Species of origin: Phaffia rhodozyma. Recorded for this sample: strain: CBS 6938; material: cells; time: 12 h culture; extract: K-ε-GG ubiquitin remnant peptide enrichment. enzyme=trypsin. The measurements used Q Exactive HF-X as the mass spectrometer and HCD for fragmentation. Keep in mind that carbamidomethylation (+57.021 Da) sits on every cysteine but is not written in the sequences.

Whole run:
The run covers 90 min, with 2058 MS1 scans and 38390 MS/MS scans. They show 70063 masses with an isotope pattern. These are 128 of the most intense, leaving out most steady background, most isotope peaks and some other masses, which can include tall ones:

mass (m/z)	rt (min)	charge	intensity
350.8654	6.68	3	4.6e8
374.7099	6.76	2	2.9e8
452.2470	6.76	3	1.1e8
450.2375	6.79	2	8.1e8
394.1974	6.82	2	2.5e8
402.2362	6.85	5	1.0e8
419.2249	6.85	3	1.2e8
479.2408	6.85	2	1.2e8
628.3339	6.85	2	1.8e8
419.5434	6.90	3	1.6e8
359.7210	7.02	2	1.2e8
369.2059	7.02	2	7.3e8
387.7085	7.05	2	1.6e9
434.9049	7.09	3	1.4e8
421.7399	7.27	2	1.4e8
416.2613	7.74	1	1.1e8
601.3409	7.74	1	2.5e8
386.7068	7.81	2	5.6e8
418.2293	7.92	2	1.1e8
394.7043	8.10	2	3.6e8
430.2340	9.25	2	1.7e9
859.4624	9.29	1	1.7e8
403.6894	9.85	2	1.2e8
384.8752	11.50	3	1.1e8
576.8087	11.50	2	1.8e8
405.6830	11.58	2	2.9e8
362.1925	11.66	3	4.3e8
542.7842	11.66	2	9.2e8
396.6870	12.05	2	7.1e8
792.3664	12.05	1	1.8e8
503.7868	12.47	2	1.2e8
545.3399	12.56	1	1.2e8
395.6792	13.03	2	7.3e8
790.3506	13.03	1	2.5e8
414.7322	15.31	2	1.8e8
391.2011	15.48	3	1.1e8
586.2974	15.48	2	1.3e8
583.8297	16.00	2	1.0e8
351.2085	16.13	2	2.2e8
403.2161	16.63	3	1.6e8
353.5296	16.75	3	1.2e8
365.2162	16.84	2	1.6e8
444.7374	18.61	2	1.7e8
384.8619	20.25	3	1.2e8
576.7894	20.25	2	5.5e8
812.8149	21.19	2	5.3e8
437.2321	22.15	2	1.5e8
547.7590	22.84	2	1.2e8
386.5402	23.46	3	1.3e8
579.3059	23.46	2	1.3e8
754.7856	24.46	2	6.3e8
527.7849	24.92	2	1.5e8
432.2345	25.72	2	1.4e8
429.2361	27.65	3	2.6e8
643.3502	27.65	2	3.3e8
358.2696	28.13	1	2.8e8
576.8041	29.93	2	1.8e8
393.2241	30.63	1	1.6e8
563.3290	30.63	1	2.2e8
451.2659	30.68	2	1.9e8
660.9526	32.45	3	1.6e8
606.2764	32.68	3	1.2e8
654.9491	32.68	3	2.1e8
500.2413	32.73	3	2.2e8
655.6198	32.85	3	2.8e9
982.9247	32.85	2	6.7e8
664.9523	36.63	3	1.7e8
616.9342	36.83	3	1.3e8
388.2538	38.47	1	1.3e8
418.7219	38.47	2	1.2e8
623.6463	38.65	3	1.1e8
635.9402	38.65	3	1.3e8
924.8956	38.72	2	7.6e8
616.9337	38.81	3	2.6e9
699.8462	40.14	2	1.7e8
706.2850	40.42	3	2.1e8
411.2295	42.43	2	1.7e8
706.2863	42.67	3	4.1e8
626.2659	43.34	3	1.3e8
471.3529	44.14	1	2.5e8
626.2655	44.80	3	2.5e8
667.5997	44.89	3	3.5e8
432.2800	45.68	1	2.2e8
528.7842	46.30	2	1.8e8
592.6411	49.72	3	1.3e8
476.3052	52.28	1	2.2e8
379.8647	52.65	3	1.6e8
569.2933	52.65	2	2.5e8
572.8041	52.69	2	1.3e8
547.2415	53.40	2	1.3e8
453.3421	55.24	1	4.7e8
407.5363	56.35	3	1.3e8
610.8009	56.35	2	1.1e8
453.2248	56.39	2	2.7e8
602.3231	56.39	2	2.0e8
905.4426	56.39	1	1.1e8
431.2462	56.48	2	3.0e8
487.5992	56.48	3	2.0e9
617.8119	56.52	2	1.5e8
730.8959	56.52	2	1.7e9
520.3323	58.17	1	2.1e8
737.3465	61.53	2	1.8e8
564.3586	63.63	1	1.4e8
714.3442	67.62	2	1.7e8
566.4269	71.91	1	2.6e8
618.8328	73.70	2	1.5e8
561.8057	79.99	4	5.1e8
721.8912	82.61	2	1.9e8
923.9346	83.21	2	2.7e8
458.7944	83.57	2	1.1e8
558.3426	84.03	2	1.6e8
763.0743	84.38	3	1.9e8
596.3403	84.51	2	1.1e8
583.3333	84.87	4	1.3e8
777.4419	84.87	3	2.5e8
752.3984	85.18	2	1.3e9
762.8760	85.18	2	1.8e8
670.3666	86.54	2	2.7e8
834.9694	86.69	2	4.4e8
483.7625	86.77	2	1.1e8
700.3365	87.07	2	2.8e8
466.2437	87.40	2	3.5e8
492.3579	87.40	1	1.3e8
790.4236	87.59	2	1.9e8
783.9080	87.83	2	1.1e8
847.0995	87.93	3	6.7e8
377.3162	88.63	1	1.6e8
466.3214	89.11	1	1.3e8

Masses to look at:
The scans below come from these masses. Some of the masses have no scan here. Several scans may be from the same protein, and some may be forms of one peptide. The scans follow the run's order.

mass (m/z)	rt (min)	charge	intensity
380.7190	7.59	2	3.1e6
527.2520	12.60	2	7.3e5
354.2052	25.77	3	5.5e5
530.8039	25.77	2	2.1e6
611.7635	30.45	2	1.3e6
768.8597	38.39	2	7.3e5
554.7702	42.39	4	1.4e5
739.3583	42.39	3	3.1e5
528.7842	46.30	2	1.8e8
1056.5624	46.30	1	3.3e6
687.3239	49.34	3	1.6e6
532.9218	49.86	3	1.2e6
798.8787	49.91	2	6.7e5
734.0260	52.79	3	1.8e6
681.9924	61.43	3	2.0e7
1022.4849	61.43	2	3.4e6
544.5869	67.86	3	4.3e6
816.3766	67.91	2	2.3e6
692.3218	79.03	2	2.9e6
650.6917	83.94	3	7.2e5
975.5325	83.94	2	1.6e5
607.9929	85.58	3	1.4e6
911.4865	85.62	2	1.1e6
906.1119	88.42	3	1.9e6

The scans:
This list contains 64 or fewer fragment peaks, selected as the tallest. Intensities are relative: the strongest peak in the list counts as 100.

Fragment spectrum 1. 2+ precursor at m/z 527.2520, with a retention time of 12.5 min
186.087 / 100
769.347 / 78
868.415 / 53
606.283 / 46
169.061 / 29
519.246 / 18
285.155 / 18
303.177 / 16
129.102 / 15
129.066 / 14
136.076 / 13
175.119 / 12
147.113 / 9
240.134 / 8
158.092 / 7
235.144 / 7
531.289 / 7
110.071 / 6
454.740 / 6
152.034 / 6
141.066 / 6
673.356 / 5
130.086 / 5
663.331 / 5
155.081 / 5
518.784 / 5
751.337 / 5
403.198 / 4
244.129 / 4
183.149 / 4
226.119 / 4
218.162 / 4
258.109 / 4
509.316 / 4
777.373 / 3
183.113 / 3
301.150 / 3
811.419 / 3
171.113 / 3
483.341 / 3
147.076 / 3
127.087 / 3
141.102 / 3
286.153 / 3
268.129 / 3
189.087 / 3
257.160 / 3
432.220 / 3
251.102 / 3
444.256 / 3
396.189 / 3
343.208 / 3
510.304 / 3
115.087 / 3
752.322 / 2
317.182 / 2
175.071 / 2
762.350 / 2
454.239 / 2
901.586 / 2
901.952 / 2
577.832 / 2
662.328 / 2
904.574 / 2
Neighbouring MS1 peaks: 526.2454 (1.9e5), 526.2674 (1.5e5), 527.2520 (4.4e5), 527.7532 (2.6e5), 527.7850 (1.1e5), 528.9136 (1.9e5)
Fragment assignments: 175.12 y1 +R | 303.18 y2 +Q | 432.22 y3 +E | 519.25 y4 +S | 606.28 y5 +S | 769.35 y6 +Y | 868.42 y7 +V | 186.09 b2 +GQ | 285.16 b3 +V | 286.15 y2-NH3 | 752.32 y6-NH3 | 169.06 b2-NH3 | 268.13 b3-NH3 | 158.09 a2 | 257.16 a3 | 147.08 int(SS-CO) | 175.07 int(SS) | 251.10 int(YS) | 258.11 int(EQ) | 136.08 Y immonium
Proposed sequence: GQVYSSEQR (confidence 0.99)

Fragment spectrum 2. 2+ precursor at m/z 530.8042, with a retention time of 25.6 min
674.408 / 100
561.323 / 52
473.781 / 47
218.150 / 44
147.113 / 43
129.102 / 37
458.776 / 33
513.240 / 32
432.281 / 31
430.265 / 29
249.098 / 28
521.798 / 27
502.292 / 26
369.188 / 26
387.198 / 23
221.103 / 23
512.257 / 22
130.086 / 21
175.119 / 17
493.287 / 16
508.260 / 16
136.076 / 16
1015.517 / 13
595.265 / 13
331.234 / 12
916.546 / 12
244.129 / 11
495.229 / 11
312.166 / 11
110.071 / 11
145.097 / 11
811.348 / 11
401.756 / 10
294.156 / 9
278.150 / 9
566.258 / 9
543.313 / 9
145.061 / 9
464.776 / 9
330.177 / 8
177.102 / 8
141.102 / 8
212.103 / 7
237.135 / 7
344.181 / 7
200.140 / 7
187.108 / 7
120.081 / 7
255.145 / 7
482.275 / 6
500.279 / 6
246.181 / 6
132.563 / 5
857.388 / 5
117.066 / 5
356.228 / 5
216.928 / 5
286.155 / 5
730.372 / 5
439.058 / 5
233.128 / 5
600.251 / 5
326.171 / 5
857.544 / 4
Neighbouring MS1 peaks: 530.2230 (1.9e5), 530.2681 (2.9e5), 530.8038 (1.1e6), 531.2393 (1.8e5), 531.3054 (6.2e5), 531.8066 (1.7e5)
Fragment assignments: 147.11 y1 +K | 218.15 y2 +A | 331.23 y3 +L | 432.28 y4 +T | 561.32 y5 +E | 674.41 y6 +L | 916.55 y7 +K(gg) | 458.78 y7++ | 502.29 y8++ +S | 145.06 b2 +GS | 387.20 b3 +K(gg) | 500.28 b4 +L | 730.37 b6 +ET | 129.10 y1-H2O | 130.09 y1-NH3 | 200.14 y2-H2O | 543.31 y5-H2O | 493.29 y8-H2O++ | 369.19 b3-H2O | 482.28 b4-H2O | 117.07 a2 | 521.80 precursor-H2O++ | 312.17 int(SK(gg)-H2O) | 326.17 int(LET-H2O) | 330.18 int(SK(gg)) | 344.18 int(LET) | 356.23 int(K(gg)L)
Proposed sequence: GSK(gg)LETLAK (confidence 0.99)

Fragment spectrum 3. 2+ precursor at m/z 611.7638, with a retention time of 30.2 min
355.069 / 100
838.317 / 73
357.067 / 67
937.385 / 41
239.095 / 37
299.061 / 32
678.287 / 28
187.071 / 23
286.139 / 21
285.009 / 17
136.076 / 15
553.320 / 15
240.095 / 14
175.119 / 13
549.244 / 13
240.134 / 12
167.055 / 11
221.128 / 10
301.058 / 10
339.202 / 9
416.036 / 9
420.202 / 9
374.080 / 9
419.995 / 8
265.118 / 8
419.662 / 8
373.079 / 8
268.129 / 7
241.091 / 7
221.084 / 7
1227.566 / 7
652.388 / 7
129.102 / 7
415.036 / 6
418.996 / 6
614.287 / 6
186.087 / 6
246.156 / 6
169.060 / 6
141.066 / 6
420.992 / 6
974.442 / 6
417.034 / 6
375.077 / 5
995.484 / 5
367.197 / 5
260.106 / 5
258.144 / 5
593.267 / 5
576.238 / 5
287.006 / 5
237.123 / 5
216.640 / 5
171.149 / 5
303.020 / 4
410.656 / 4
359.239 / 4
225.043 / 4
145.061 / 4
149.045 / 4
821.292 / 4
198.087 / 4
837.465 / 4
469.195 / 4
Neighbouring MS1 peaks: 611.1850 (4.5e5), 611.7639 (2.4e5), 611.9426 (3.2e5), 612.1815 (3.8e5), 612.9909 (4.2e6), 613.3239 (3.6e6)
Fragment assignments: 175.12 y1 +R | 420.20 y3 +NM | 549.24 y4 +E | 678.29 y5 +E | 838.32 y6 +C | 419.66 y6++ | 937.39 y7 +V | 469.20 y7++ | 187.07 b2 +EG | 286.14 b3 +V | 821.29 y6-NH3 | 410.66 y6-H2O++ | 169.06 b2-H2O | 268.13 b3-H2O | 367.20 b4-H2O | 258.14 a3
Proposed sequence: EGVVCEENMR (confidence 0.99)

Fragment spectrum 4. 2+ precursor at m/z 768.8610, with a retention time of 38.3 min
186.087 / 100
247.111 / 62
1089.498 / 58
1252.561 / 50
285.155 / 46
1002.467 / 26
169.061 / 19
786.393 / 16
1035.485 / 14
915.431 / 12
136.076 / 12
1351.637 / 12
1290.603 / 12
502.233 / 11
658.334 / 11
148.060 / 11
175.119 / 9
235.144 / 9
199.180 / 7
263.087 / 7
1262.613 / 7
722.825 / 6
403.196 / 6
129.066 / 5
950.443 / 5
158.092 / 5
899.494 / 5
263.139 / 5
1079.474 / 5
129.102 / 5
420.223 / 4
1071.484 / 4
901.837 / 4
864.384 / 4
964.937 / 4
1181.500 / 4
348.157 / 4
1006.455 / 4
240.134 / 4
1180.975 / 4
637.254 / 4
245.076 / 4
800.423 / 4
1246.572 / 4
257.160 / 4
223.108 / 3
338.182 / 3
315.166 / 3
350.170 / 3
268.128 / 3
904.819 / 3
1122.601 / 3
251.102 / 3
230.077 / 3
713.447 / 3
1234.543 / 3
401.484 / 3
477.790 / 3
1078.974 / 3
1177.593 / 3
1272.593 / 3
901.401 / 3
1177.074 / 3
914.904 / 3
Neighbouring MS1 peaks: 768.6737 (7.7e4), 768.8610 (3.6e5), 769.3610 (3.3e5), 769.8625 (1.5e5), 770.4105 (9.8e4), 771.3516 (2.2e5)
Relative to scan 1, this peptide measures about 483.22 Da heavier. Shared peaks include that scan's b2 and b3. Shifted by that mass: that scan's y1 to 658.33 (y6 here), y2 to 786.39 (y7 here), y3 to 915.43 (y8 here), y4 to 1002.47 (y9 here), y5 to 1089.50 (y10 here).
Fragment assignments: 247.11 y2 +PM | 348.16 y3 +T | 502.23 y5 +PG | 658.33 y6 +R | 786.39 y7 +Q | 915.43 y8 +E | 1002.47 y9 +S | 1089.50 y10 +S | 1252.56 y11 +Y | 1351.64 y12 +V | 186.09 b2 +GQ | 285.16 b3 +V | 1035.49 b9 | 1290.60 b12 +PGT | 1071.48 y10-H2O | 1234.54 y11-H2O | 169.06 b2-NH3 | 268.13 b3-NH3 | 1272.59 b12-H2O | 158.09 a2 | 257.16 a3 | 1262.61 a12 | 223.11 int(YS-CO) | 235.14 int(VY-CO) | 251.10 int(YS) | 263.14 int(VY) | 350.17 int(VYS) | 136.08 Y immonium
Proposed sequence: GQVYSSEQRPGTPM (confidence 0.99)

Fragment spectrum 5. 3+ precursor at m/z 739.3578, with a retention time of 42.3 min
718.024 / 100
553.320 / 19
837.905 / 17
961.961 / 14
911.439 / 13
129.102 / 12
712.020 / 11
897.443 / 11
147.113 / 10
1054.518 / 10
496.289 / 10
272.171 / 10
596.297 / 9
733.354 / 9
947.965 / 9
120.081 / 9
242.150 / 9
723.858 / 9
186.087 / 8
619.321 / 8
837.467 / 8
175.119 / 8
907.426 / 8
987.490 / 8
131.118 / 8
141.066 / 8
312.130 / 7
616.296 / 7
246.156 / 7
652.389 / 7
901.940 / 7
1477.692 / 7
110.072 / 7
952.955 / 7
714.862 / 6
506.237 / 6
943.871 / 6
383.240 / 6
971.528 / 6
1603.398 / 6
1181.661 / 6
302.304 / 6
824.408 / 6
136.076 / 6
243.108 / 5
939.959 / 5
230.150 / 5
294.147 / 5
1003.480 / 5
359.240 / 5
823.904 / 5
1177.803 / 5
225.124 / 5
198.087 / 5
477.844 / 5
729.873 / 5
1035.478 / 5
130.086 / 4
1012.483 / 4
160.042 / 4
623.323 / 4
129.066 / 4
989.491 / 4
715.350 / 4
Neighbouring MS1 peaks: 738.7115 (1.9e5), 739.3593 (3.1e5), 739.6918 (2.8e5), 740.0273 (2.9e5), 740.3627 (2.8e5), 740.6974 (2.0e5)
Fragment assignments: 147.11 y1 +K | 294.15 y2 +M(ox) | 907.43 b8 | 1035.48 b9 +Q | 596.30 b10++ +R | 723.86 b13++ +PGT | 837.91 b15++ +PM | 911.44 b16++ +F | 961.96 b17++ +T | 129.10 y1-H2O | 130.09 y1-NH3 | 230.15 y2-CH4SO | 715.35 b13-NH3++ | 952.96 b17-H2O++ | 718.02 precursor-CH4SO+++ | 733.35 precursor-H2O+++ | 120.08 F immonium | 136.08 Y immonium
Proposed sequence: RGQVYSSEQRPGTPMFTM(ox)K (confidence 0.90)

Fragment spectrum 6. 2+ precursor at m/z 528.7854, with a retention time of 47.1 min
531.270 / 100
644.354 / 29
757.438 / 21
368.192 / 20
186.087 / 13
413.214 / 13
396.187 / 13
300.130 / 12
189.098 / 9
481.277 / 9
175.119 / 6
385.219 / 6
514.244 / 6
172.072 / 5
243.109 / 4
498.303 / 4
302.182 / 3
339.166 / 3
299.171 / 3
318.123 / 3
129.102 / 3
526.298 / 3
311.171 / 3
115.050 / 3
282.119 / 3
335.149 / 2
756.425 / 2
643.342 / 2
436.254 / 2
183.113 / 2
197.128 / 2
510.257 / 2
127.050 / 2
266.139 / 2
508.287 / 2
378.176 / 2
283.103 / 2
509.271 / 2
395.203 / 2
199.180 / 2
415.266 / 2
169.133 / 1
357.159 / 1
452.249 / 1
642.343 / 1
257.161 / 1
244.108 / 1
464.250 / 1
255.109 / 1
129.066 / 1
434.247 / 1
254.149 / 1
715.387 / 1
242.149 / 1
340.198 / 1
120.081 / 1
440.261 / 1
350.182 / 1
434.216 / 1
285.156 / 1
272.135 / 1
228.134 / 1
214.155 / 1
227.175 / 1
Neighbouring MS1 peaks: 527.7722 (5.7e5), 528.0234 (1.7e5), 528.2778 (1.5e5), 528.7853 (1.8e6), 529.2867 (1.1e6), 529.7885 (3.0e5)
Fragment assignments: 175.12 y1 +R | 335.15 y2 +C | 434.22 y3 +V | 531.27 y4 +P | 644.35 y5 +I | 757.44 y6 +L | 115.05 b2 +GG | 172.07 b3 +G | 300.13 b4 +Q | 413.21 b5 +L | 526.30 b6 +I | 318.12 y2-NH3 | 514.24 y4-NH3 | 282.12 b4-H2O | 283.10 b4-NH3 | 395.20 b5-H2O | 396.19 b5-NH3 | 508.29 b6-H2O | 509.27 b6-NH3 | 272.14 a4 | 385.22 a5 | 498.30 a6 | 169.13 int(PV-CO) | 186.09 int(GQ) | 197.13 int(PV) | 199.18 int(LI-CO) | 214.16 int(QL-CO) | 227.18 int(LI) | 242.15 int(QL) | 243.11 int(GGQ) | 299.17 int(GQL) | 357.16 int(PVC)
Proposed sequence: GGGQLIPVCR (confidence 0.99)

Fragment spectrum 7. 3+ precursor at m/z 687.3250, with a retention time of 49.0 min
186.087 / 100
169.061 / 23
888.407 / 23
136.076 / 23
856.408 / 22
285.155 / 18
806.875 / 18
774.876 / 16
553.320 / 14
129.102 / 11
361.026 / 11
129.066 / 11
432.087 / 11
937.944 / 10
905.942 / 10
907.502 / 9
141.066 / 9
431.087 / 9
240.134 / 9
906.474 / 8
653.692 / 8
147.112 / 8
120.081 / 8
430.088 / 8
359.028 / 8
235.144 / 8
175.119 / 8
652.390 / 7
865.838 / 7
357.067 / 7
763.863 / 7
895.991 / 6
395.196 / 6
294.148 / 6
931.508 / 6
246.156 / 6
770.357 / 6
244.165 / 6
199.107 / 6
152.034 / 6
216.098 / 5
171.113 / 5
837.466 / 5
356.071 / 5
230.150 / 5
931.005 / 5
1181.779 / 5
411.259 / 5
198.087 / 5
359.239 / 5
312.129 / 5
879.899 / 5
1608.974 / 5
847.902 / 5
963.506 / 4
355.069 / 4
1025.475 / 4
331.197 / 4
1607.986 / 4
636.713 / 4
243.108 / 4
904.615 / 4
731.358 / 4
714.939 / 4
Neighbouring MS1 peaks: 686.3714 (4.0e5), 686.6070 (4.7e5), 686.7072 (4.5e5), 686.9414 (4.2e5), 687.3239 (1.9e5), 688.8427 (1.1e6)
Relative to scan 4, the neutral mass is about 523.25 Da heavier. The peaks in common include scan 4's b2 and b3. Moved by the same mass: scan 4's y2 to 770.36 (y6 here), y5 to 1025.48 (y9 here).
Fragment assignments: 147.11 y1 +K | 294.15 y2 +M(ox) | 395.20 y3 +T | 770.36 y6 +PMF | 1025.48 y9 +PGT | 806.88 y14++ | 888.41 y15++ +Y | 937.94 y16++ +V | 186.09 b2 +GQ | 285.16 b3 +V | 129.10 y1-H2O | 230.15 y2-CH4SO | 331.20 y3-CH4SO | 774.88 y14-CH4SO++ | 856.41 y15-CH4SO++ | 879.90 y15-NH3++ | 905.94 y16-CH4SO++ | 169.06 b2-NH3 | 171.11 int(TP-CO) | 199.11 int(TP) | 120.08 F immonium | 136.08 Y immonium
Proposed sequence: GQVYSSEQRPGTPMFTM(ox)K (confidence 0.90)

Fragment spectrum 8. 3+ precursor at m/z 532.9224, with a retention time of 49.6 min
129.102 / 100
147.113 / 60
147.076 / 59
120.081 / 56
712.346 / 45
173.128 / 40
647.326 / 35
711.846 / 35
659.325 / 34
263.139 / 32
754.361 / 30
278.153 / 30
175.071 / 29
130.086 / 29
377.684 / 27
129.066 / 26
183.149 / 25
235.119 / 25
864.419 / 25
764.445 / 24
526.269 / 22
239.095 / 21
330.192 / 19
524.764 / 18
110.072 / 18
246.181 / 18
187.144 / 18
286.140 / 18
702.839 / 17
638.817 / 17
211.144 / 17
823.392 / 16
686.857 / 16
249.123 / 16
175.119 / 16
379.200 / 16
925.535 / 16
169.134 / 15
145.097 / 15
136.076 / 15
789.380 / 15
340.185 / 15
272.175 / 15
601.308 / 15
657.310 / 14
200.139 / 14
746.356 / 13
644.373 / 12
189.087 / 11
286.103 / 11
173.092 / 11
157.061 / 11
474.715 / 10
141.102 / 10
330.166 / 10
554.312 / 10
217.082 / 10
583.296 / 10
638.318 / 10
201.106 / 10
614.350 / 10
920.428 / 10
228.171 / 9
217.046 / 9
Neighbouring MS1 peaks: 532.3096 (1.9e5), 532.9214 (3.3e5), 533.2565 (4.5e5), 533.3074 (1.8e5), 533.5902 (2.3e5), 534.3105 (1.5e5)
Fragment assignments: 147.11 y1 +K | 278.15 y2 +M | 379.20 y3 +T | 526.27 y4 +F | 657.31 y5 +M | 754.36 y6 +P | 377.68 y6++ | 583.30 y10++ | 647.33 y11++ +Q | 711.85 y12++ +E | 175.07 b2 +SS | 129.10 y1-H2O | 130.09 y1-NH3 | 638.32 y11-H2O++ | 638.82 y11-NH3++ | 702.84 y12-H2O++ | 746.36 y13-H2O++ | 157.06 b2-H2O | 286.10 b3-H2O | 147.08 a2 | 120.08 F immonium | 712.35 y12++ iso1
Proposed sequence: SSEQRPGTPMFTMK (confidence 0.99)

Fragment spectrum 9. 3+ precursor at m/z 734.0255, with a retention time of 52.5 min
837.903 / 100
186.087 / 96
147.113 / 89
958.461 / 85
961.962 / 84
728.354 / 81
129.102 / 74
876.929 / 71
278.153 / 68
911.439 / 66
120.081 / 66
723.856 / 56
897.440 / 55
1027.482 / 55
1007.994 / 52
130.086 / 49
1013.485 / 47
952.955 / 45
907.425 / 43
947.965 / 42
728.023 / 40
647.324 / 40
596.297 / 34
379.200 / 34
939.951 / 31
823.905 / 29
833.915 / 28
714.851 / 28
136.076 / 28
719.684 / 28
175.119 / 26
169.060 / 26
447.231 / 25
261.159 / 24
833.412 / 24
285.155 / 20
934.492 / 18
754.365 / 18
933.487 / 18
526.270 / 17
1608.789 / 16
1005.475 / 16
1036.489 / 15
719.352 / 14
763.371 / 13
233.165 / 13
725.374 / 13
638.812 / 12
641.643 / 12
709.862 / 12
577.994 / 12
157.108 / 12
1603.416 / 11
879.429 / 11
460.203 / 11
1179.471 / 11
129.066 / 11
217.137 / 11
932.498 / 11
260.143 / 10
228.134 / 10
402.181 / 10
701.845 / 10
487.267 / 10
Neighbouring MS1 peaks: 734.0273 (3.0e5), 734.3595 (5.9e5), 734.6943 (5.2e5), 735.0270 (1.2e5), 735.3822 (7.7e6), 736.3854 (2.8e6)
Compared with scan 5, this peptide measures about 16.00 Da lighter. The peaks in common include scan 5's b8, b10++, b13++, b15++, b16++, b17++ and y1. Shifted by that mass: that scan's y2 to 278.15.
Fragment assignments: 147.11 y1 +K | 278.15 y2 +M | 379.20 y3 +T | 526.27 y4 +F | 754.37 y6 +PM | 647.32 y11++ | 907.43 b8 | 596.30 b10++ +QR | 723.86 b13++ +PGT | 837.90 b15++ +PM | 911.44 b16++ +F | 961.96 b17++ +T | 1027.48 b18++ +M | 129.10 y1-H2O | 130.09 y1-NH3 | 260.14 y2-H2O | 638.81 y11-NH3++ | 1013.49 y18-H2O++ | 714.85 b13-H2O++ | 763.37 b14-H2O++ | 952.96 b17-H2O++ | 879.43 a8 | 728.02 precursor-H2O+++ | 728.35 precursor-NH3+++ | 186.09 int(GQ) | 228.13 int(QV) | 285.16 int(GQV) | 120.08 F immonium | 136.08 Y immonium
Proposed sequence: RGQVYSSEQRPGTPMFTMK (confidence 0.90)

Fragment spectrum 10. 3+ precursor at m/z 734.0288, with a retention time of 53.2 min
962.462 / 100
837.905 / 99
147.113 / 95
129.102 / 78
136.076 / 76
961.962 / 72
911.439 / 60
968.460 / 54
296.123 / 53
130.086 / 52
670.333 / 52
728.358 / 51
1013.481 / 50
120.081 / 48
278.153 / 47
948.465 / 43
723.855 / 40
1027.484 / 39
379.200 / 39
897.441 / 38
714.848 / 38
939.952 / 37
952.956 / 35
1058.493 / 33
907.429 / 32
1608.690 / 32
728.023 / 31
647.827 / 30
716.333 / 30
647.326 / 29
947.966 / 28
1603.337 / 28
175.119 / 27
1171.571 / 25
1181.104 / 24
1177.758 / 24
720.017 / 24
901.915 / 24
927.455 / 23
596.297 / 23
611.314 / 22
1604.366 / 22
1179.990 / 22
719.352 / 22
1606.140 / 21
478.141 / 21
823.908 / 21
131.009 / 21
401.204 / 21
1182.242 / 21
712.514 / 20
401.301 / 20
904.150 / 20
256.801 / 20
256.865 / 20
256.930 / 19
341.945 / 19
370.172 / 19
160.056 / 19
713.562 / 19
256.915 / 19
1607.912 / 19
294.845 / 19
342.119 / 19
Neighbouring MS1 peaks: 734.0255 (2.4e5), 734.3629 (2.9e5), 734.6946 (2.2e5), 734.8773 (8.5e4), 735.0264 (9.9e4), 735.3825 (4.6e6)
Same precursor as scan 9. Shared peaks include scan 9's b15++, b16++, b17++, b18++, y1, y2, y3 and y11++.
Fragment assignments: 147.11 y1 +K | 278.15 y2 +M | 379.20 y3 +T | 647.33 y11++ | 907.43 b8 | 596.30 b10++ +QR | 723.86 b13++ +PGT | 837.91 b15++ +PM | 911.44 b16++ +F | 961.96 b17++ +T | 1027.48 b18++ +M | 129.10 y1-H2O | 130.09 y1-NH3 | 1013.48 y18-H2O++ | 714.85 b13-H2O++ | 952.96 b17-H2O++ | 728.02 precursor-H2O+++ | 120.08 F immonium | 136.08 Y immonium | 647.83 y11++ iso1 | 728.36 precursor-H2O+++ iso1 | 962.46 b17++ iso1
Proposed sequence: RGQVYSSEQRPGTPMFTMK (confidence 0.90)

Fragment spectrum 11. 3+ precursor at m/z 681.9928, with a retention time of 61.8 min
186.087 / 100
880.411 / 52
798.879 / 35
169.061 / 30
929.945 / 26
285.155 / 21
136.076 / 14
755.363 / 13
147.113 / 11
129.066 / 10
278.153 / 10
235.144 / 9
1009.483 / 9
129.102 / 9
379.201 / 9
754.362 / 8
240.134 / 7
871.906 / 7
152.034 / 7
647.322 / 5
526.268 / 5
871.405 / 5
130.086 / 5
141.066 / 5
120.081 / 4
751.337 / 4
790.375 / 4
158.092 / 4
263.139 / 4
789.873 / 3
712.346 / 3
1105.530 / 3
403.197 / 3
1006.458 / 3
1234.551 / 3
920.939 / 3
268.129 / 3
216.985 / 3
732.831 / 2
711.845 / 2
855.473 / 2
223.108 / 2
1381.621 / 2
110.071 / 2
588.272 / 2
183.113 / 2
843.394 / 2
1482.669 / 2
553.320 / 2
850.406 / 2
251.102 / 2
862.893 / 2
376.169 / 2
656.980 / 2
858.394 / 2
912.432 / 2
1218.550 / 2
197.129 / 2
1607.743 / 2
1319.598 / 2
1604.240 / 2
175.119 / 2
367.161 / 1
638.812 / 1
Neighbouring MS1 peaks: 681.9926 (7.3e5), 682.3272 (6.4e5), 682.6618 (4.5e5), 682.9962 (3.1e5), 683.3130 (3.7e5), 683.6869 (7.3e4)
Against scan 7, the neutral mass is about 16.00 Da lighter. Recurring here: that scan's b2, b3 and y1. Shifted by that mass, divided by the ion's charge: scan 7's y2 to 278.15, y3 to 379.20, y6 to 754.36, y9 to 1009.48, y14++ to 798.88.
Fragment assignments: 147.11 y1 +K | 278.15 y2 +M | 379.20 y3 +T | 526.27 y4 +F | 754.36 y6 +PM | 912.43 y8 +GT | 1009.48 y9 +P | 647.32 y11++ +QR | 711.85 y12++ +E | 755.36 y13++ +S | 798.88 y14++ +S | 880.41 y15++ +Y | 929.95 y16++ +V | 186.09 b2 +GQ | 285.16 b3 +V | 129.10 y1-H2O | 130.09 y1-NH3 | 638.81 y11-NH3++ | 789.87 y14-H2O++ | 871.41 y15-H2O++ | 920.94 y16-H2O++ | 169.06 b2-NH3 | 268.13 b3-NH3 | 158.09 a2 | 223.11 int(YS-CO) | 235.14 int(VY-CO) | 251.10 int(YS) | 263.14 int(VY) | 376.17 int(PMF) | 120.08 F immonium | 136.08 Y immonium | 712.35 y12++ iso1 | 790.38 y14-H2O++ iso1 | 871.91 y15-H2O++ iso1
Proposed sequence: GQVYSSEQRPGTPMFTMK (confidence 0.99)

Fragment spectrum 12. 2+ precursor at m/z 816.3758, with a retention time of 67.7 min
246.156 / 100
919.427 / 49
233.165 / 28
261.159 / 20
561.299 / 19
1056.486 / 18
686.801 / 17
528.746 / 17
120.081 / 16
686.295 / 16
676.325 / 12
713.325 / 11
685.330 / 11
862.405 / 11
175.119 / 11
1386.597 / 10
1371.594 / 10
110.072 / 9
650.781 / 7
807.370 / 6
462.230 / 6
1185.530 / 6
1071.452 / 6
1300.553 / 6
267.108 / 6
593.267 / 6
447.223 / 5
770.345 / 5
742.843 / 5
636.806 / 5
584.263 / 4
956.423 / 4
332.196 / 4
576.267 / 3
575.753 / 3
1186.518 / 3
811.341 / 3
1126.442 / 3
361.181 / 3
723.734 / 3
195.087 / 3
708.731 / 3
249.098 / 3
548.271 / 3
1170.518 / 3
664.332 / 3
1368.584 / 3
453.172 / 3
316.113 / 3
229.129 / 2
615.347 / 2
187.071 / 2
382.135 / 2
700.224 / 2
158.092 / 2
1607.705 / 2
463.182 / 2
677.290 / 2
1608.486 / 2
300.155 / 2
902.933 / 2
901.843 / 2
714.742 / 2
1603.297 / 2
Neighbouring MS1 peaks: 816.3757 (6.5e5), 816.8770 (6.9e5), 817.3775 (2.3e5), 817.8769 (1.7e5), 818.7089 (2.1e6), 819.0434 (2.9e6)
Fragment assignments: 175.12 y1 +R | 246.16 y2 +A | 361.18 y3 +D | 462.23 y4 +T | 561.30 y5 +V | 676.33 y6 +D | 862.41 y7 +W | 919.43 y8 +G | 1056.49 y9 +H | 528.75 y9++ | 1185.53 y10 +E | 593.27 y10++ | 1300.55 y11 +D | 650.78 y11++ | 1371.59 y12 +A | 686.30 y12++ | 742.84 y13++ +L | 261.16 b2 +FL | 332.20 b3 +A | 447.22 b4 +D | 576.27 b5 +E | 713.33 b6 +H | 770.35 b7 +G | 956.42 b8 +W | 1071.45 b9 +D | 1170.52 b10 +V | 1386.60 b12 +TD | 158.09 y1-NH3 | 229.13 y2-NH3 | 584.26 y10-H2O++ | 677.29 y12-H2O++ | 1368.58 b12-H2O | 233.17 a2 | 548.27 a5 | 685.33 a6 | 807.37 precursor-H2O++ | 187.07 int(AD) | 195.09 int(HG) | 249.10 int(EH-H2O) | 267.11 int(EH) | 300.16 int(LAD) | 316.11 int(ADE) | 382.14 int(DEH) | 453.17 int(ADEH) | 110.07 H immonium | 120.08 F immonium | 686.80 y12++ iso1
Proposed sequence: FLADEHGWDVTDAR (confidence 0.99)

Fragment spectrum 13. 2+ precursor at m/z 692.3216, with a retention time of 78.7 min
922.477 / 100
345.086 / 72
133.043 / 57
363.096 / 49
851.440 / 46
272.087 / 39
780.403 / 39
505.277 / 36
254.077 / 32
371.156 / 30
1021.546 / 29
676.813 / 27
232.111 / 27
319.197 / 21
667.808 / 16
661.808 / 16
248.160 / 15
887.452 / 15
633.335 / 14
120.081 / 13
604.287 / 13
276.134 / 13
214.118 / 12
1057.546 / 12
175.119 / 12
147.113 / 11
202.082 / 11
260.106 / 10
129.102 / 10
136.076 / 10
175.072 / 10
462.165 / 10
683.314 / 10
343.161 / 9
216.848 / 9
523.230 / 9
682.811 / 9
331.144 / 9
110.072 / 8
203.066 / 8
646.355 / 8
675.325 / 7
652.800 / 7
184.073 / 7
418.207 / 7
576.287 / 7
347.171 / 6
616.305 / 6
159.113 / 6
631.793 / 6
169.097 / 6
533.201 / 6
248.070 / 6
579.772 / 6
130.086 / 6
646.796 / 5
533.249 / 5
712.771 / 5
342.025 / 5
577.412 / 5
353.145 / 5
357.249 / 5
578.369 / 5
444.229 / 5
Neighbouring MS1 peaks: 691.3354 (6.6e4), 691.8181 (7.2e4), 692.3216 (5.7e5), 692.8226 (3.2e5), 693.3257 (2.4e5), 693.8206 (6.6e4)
Fragment assignments: 147.11 y1 +K | 248.16 y2 +T | 319.20 y3 +A | 505.28 y4 +W | 633.34 y5 +Q | 780.40 y6 +F | 851.44 y7 +A | 922.48 y8 +A | 1021.55 y9 +V | 203.07 b2 +DS | 363.10 b3 +C | 462.17 b4 +V | 533.20 b5 +A | 129.10 y1-H2O | 130.09 y1-NH3 | 616.31 y5-NH3 | 345.09 b3-H2O | 175.07 a2 | 683.31 precursor-H2O++ | 232.11 int(CV-CO) | 248.07 int(SC) | 260.11 int(CV) | 276.13 int(FQ) | 331.14 int(CVA) | 347.17 int(AFQ) | 418.21 int(AAFQ) | 533.25 int(AFQW) | 120.08 F immonium | 133.04 C(cam) immonium
Proposed sequence: DSCVAAFQWATK (confidence 0.99)

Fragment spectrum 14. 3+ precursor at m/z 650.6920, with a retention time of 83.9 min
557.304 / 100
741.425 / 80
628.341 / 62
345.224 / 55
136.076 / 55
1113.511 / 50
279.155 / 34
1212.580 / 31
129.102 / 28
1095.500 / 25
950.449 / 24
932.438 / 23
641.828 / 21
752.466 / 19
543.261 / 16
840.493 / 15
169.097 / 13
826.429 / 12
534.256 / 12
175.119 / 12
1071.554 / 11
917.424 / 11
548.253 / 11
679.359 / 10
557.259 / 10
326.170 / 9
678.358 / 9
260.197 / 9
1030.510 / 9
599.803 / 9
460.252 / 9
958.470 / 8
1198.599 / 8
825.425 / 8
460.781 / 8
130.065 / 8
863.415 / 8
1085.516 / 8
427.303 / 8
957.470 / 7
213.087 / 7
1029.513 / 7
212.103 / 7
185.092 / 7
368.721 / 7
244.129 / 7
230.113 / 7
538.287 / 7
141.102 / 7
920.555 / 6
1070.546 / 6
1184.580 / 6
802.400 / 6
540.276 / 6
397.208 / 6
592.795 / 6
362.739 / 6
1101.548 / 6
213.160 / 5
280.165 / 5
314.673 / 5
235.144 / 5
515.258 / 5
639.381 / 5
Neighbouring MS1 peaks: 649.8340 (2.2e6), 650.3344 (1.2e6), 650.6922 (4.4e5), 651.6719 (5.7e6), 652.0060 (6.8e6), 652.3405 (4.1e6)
Fragment assignments: 260.20 y2 +KL | 538.29 y4 +YD | 802.40 y6 +TY | 917.42 y7 +D | 1030.51 y8 +L | 1101.55 y9 +A | 1198.60 y10 +P | 599.80 y10++ | 826.43 y14++ | 427.30 b4 | 639.38 b6 +PD | 752.47 b7 +I | 920.56 b9 +PA | 460.78 b9++ | 169.10 b2-NH3 | 141.10 b3-H2O++ | 136.08 Y immonium
Proposed sequence: KGLKPDIPALDTYYDKL (confidence 0.99)
Likely co-fragmented peptide: TGLGPHGGWSYVLAPDGIR, 3+, precursor 651.67. Ions: 175.12 y1 | 345.22 y3 | 460.25 y4 | 557.30 y5 | 628.34 y6 | 741.43 y7 | 840.49 y8 | 863.42 b9 | 950.45 b10 | 1113.51 b11 | 1212.58 b12

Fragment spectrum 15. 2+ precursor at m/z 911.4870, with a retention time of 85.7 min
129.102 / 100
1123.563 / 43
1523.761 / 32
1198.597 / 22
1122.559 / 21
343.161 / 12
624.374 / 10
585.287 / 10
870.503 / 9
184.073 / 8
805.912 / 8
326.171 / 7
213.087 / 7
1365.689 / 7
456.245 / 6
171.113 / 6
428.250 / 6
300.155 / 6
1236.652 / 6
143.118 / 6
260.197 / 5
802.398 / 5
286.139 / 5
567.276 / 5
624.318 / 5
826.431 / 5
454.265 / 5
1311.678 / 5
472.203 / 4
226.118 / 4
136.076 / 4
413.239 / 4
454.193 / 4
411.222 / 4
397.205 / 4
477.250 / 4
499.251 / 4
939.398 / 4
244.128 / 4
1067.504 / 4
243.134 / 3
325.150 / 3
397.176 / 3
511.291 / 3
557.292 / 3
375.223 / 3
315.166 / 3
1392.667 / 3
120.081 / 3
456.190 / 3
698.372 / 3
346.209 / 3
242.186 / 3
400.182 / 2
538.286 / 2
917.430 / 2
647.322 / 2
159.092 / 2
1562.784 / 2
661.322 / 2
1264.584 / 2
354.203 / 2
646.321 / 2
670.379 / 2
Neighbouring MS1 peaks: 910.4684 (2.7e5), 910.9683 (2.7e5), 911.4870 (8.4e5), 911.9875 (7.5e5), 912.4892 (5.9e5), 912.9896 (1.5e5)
Compared with scan 14, this peptide measures about 128.09 Da lighter. Shared peaks include scan 14's y2, y4, y6, y7, y10 and y14++. Shifted by that mass: scan 14's b6 to 511.29 (b5 here), b7 to 624.37 (b6 here).
Fragment assignments: 260.20 y2 +KL | 375.22 y3 +D | 538.29 y4 +Y | 802.40 y6 +TY | 917.43 y7 +D | 1198.60 y10 +PAL | 1311.68 y11 +I | 1523.76 y13 +PD | 826.43 y14++ +K | 171.11 b2 +GL | 511.29 b5 +KPD | 624.37 b6 +I | 1562.78 b14 | 242.19 y2-H2O | 143.12 a2 | 300.16 int(ALD) | 326.17 int(PDI) | 397.21 int(DIPA) | 454.27 int(LKPD) | 661.32 int(PALDTY) | 136.08 Y immonium
Proposed sequence: GLKPDIPALDTYYDKL (confidence 0.99)
Likely co-fragmented peptide: GDLGIEIPSSQVFMAQK, 2+, precursor 910.47. Ions: 286.14 b3 | 343.16 b4 | 346.21 y3 | 456.25 b5 | 477.25 y4 | 585.29 b6 | 624.32 y5 | 698.37 b7 | 1122.56 y10

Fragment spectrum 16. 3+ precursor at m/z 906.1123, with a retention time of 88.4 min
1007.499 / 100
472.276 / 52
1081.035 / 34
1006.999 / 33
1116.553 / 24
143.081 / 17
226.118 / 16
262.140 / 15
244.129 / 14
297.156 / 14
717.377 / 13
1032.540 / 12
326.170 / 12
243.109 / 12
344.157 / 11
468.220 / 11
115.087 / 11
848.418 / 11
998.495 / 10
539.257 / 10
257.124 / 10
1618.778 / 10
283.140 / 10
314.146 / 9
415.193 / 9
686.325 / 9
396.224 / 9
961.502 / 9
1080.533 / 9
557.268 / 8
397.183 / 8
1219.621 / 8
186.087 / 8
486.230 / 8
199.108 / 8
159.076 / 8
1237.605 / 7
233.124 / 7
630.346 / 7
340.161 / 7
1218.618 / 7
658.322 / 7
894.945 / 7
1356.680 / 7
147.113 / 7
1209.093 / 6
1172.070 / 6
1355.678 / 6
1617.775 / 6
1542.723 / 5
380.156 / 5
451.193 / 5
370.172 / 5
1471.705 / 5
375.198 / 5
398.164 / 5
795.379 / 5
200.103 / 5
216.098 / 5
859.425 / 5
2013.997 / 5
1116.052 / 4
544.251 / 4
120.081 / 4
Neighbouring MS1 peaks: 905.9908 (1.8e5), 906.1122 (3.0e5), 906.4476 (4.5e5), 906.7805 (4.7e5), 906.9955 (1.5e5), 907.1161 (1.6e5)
Fragment assignments: 147.11 y1 +K | 262.14 y2 +D | 472.28 y4 +PL | 630.35 y6 +GT | 717.38 y7 +S | 848.42 y8 +M | 961.50 y9 +L | 1032.54 y10 +A | 1218.62 y11 +W | 1355.68 y12 +H | 1617.78 y14 +FD | 1007.00 y18++ | 1080.53 y19++ +F | 1116.05 y20++ +A | 143.08 b2 +AA | 244.13 b3 +T | 486.23 b6 +GGQ | 557.27 b7 +A | 226.12 b3-H2O | 283.14 b4-H2O | 340.16 b5-H2O | 468.22 b6-H2O | 539.26 b7-H2O | 686.33 b8-H2O | 115.09 a2 | 159.08 int(TG) | 186.09 int(GQ) | 199.11 int(TP) | 200.10 int(QA) | 216.10 int(TGG) | 243.11 int(GGQ) | 257.12 int(GQA) | 297.16 int(PQA) | 314.15 int(GGQA) | 326.17 int(PLD) | 344.16 int(TGGQ) | 396.22 int(PQAV) | 658.32 int(PQAVFD) | 120.08 F immonium | 1219.62 y11 iso1 | 1356.68 y12 iso1 | 1618.78 y14 iso1
Proposed sequence: AATGGQAFPQAVFDHWALMSGTPLDK (confidence 0.99)

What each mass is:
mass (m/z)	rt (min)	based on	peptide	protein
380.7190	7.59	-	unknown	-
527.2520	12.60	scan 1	GQVYSSEQR	Elongation factor 2 (A0A0F7SHF5)
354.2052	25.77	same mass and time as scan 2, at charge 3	GSK(gg)LETLAK	Elongation factor 2 (A0A0F7SHF5)
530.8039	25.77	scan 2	GSK(gg)LETLAK	Elongation factor 2 (A0A0F7SHF5)
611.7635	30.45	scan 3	EGVVCEENMR	Elongation factor 2 (A0A0F7SHF5)
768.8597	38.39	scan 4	GQVYSSEQRPGTPM	Elongation factor 2 (A0A0F7SHF5)
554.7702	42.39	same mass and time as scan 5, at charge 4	RGQVYSSEQRPGTPMFTM(ox)K	Elongation factor 2 (A0A0F7SHF5)
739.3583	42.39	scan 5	RGQVYSSEQRPGTPMFTM(ox)K	Elongation factor 2 (A0A0F7SHF5)
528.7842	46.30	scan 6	GGGQLIPVCR	Elongation factor 2 (A0A0F7SHF5)
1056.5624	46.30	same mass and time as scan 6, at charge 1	GGGQLIPVCR	Elongation factor 2 (A0A0F7SHF5)
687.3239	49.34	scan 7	GQVYSSEQRPGTPMFTM(ox)K	Elongation factor 2 (A0A0F7SHF5)
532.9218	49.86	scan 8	SSEQRPGTPMFTMK	Elongation factor 2 (A0A0F7SHF5)
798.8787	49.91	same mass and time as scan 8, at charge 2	SSEQRPGTPMFTMK	Elongation factor 2 (A0A0F7SHF5)
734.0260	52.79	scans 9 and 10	RGQVYSSEQRPGTPMFTMK	Elongation factor 2 (A0A0F7SHF5)
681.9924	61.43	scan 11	GQVYSSEQRPGTPMFTMK	Elongation factor 2 (A0A0F7SHF5)
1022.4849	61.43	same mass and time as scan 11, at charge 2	GQVYSSEQRPGTPMFTMK	Elongation factor 2 (A0A0F7SHF5)
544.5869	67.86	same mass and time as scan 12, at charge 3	FLADEHGWDVTDAR	Elongation factor 2 (A0A0F7SHF5)
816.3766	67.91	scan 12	FLADEHGWDVTDAR	Elongation factor 2 (A0A0F7SHF5)
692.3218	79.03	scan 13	DSCVAAFQWATK	Elongation factor 2 (A0A0F7SHF5)
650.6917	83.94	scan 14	KGLKPDIPALDTYYDKL	Elongation factor 2 (A0A0F7SHF5)
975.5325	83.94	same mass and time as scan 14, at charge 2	KGLKPDIPALDTYYDKL	Elongation factor 2 (A0A0F7SHF5)
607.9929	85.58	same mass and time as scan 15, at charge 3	GLKPDIPALDTYYDKL	Elongation factor 2 (A0A0F7SHF5)
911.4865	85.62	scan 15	GLKPDIPALDTYYDKL	Elongation factor 2 (A0A0F7SHF5)
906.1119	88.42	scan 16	AATGGQAFPQAVFDHWALMSGTPLDK	Elongation factor 2 (A0A0F7SHF5)

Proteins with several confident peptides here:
- Scans 1, 2, 3, 4, 5, 6, 7, 8, 9, 10, 11, 12, 13, 14, 15 and 16: 13 peptides of Elongation factor 2 (A0A0F7SHF5, Phaffia rhodozyma). These scans cover residues 610-623, 653-674, 693-702, 743-761, 778-812 and 818-834 of its 834 residues.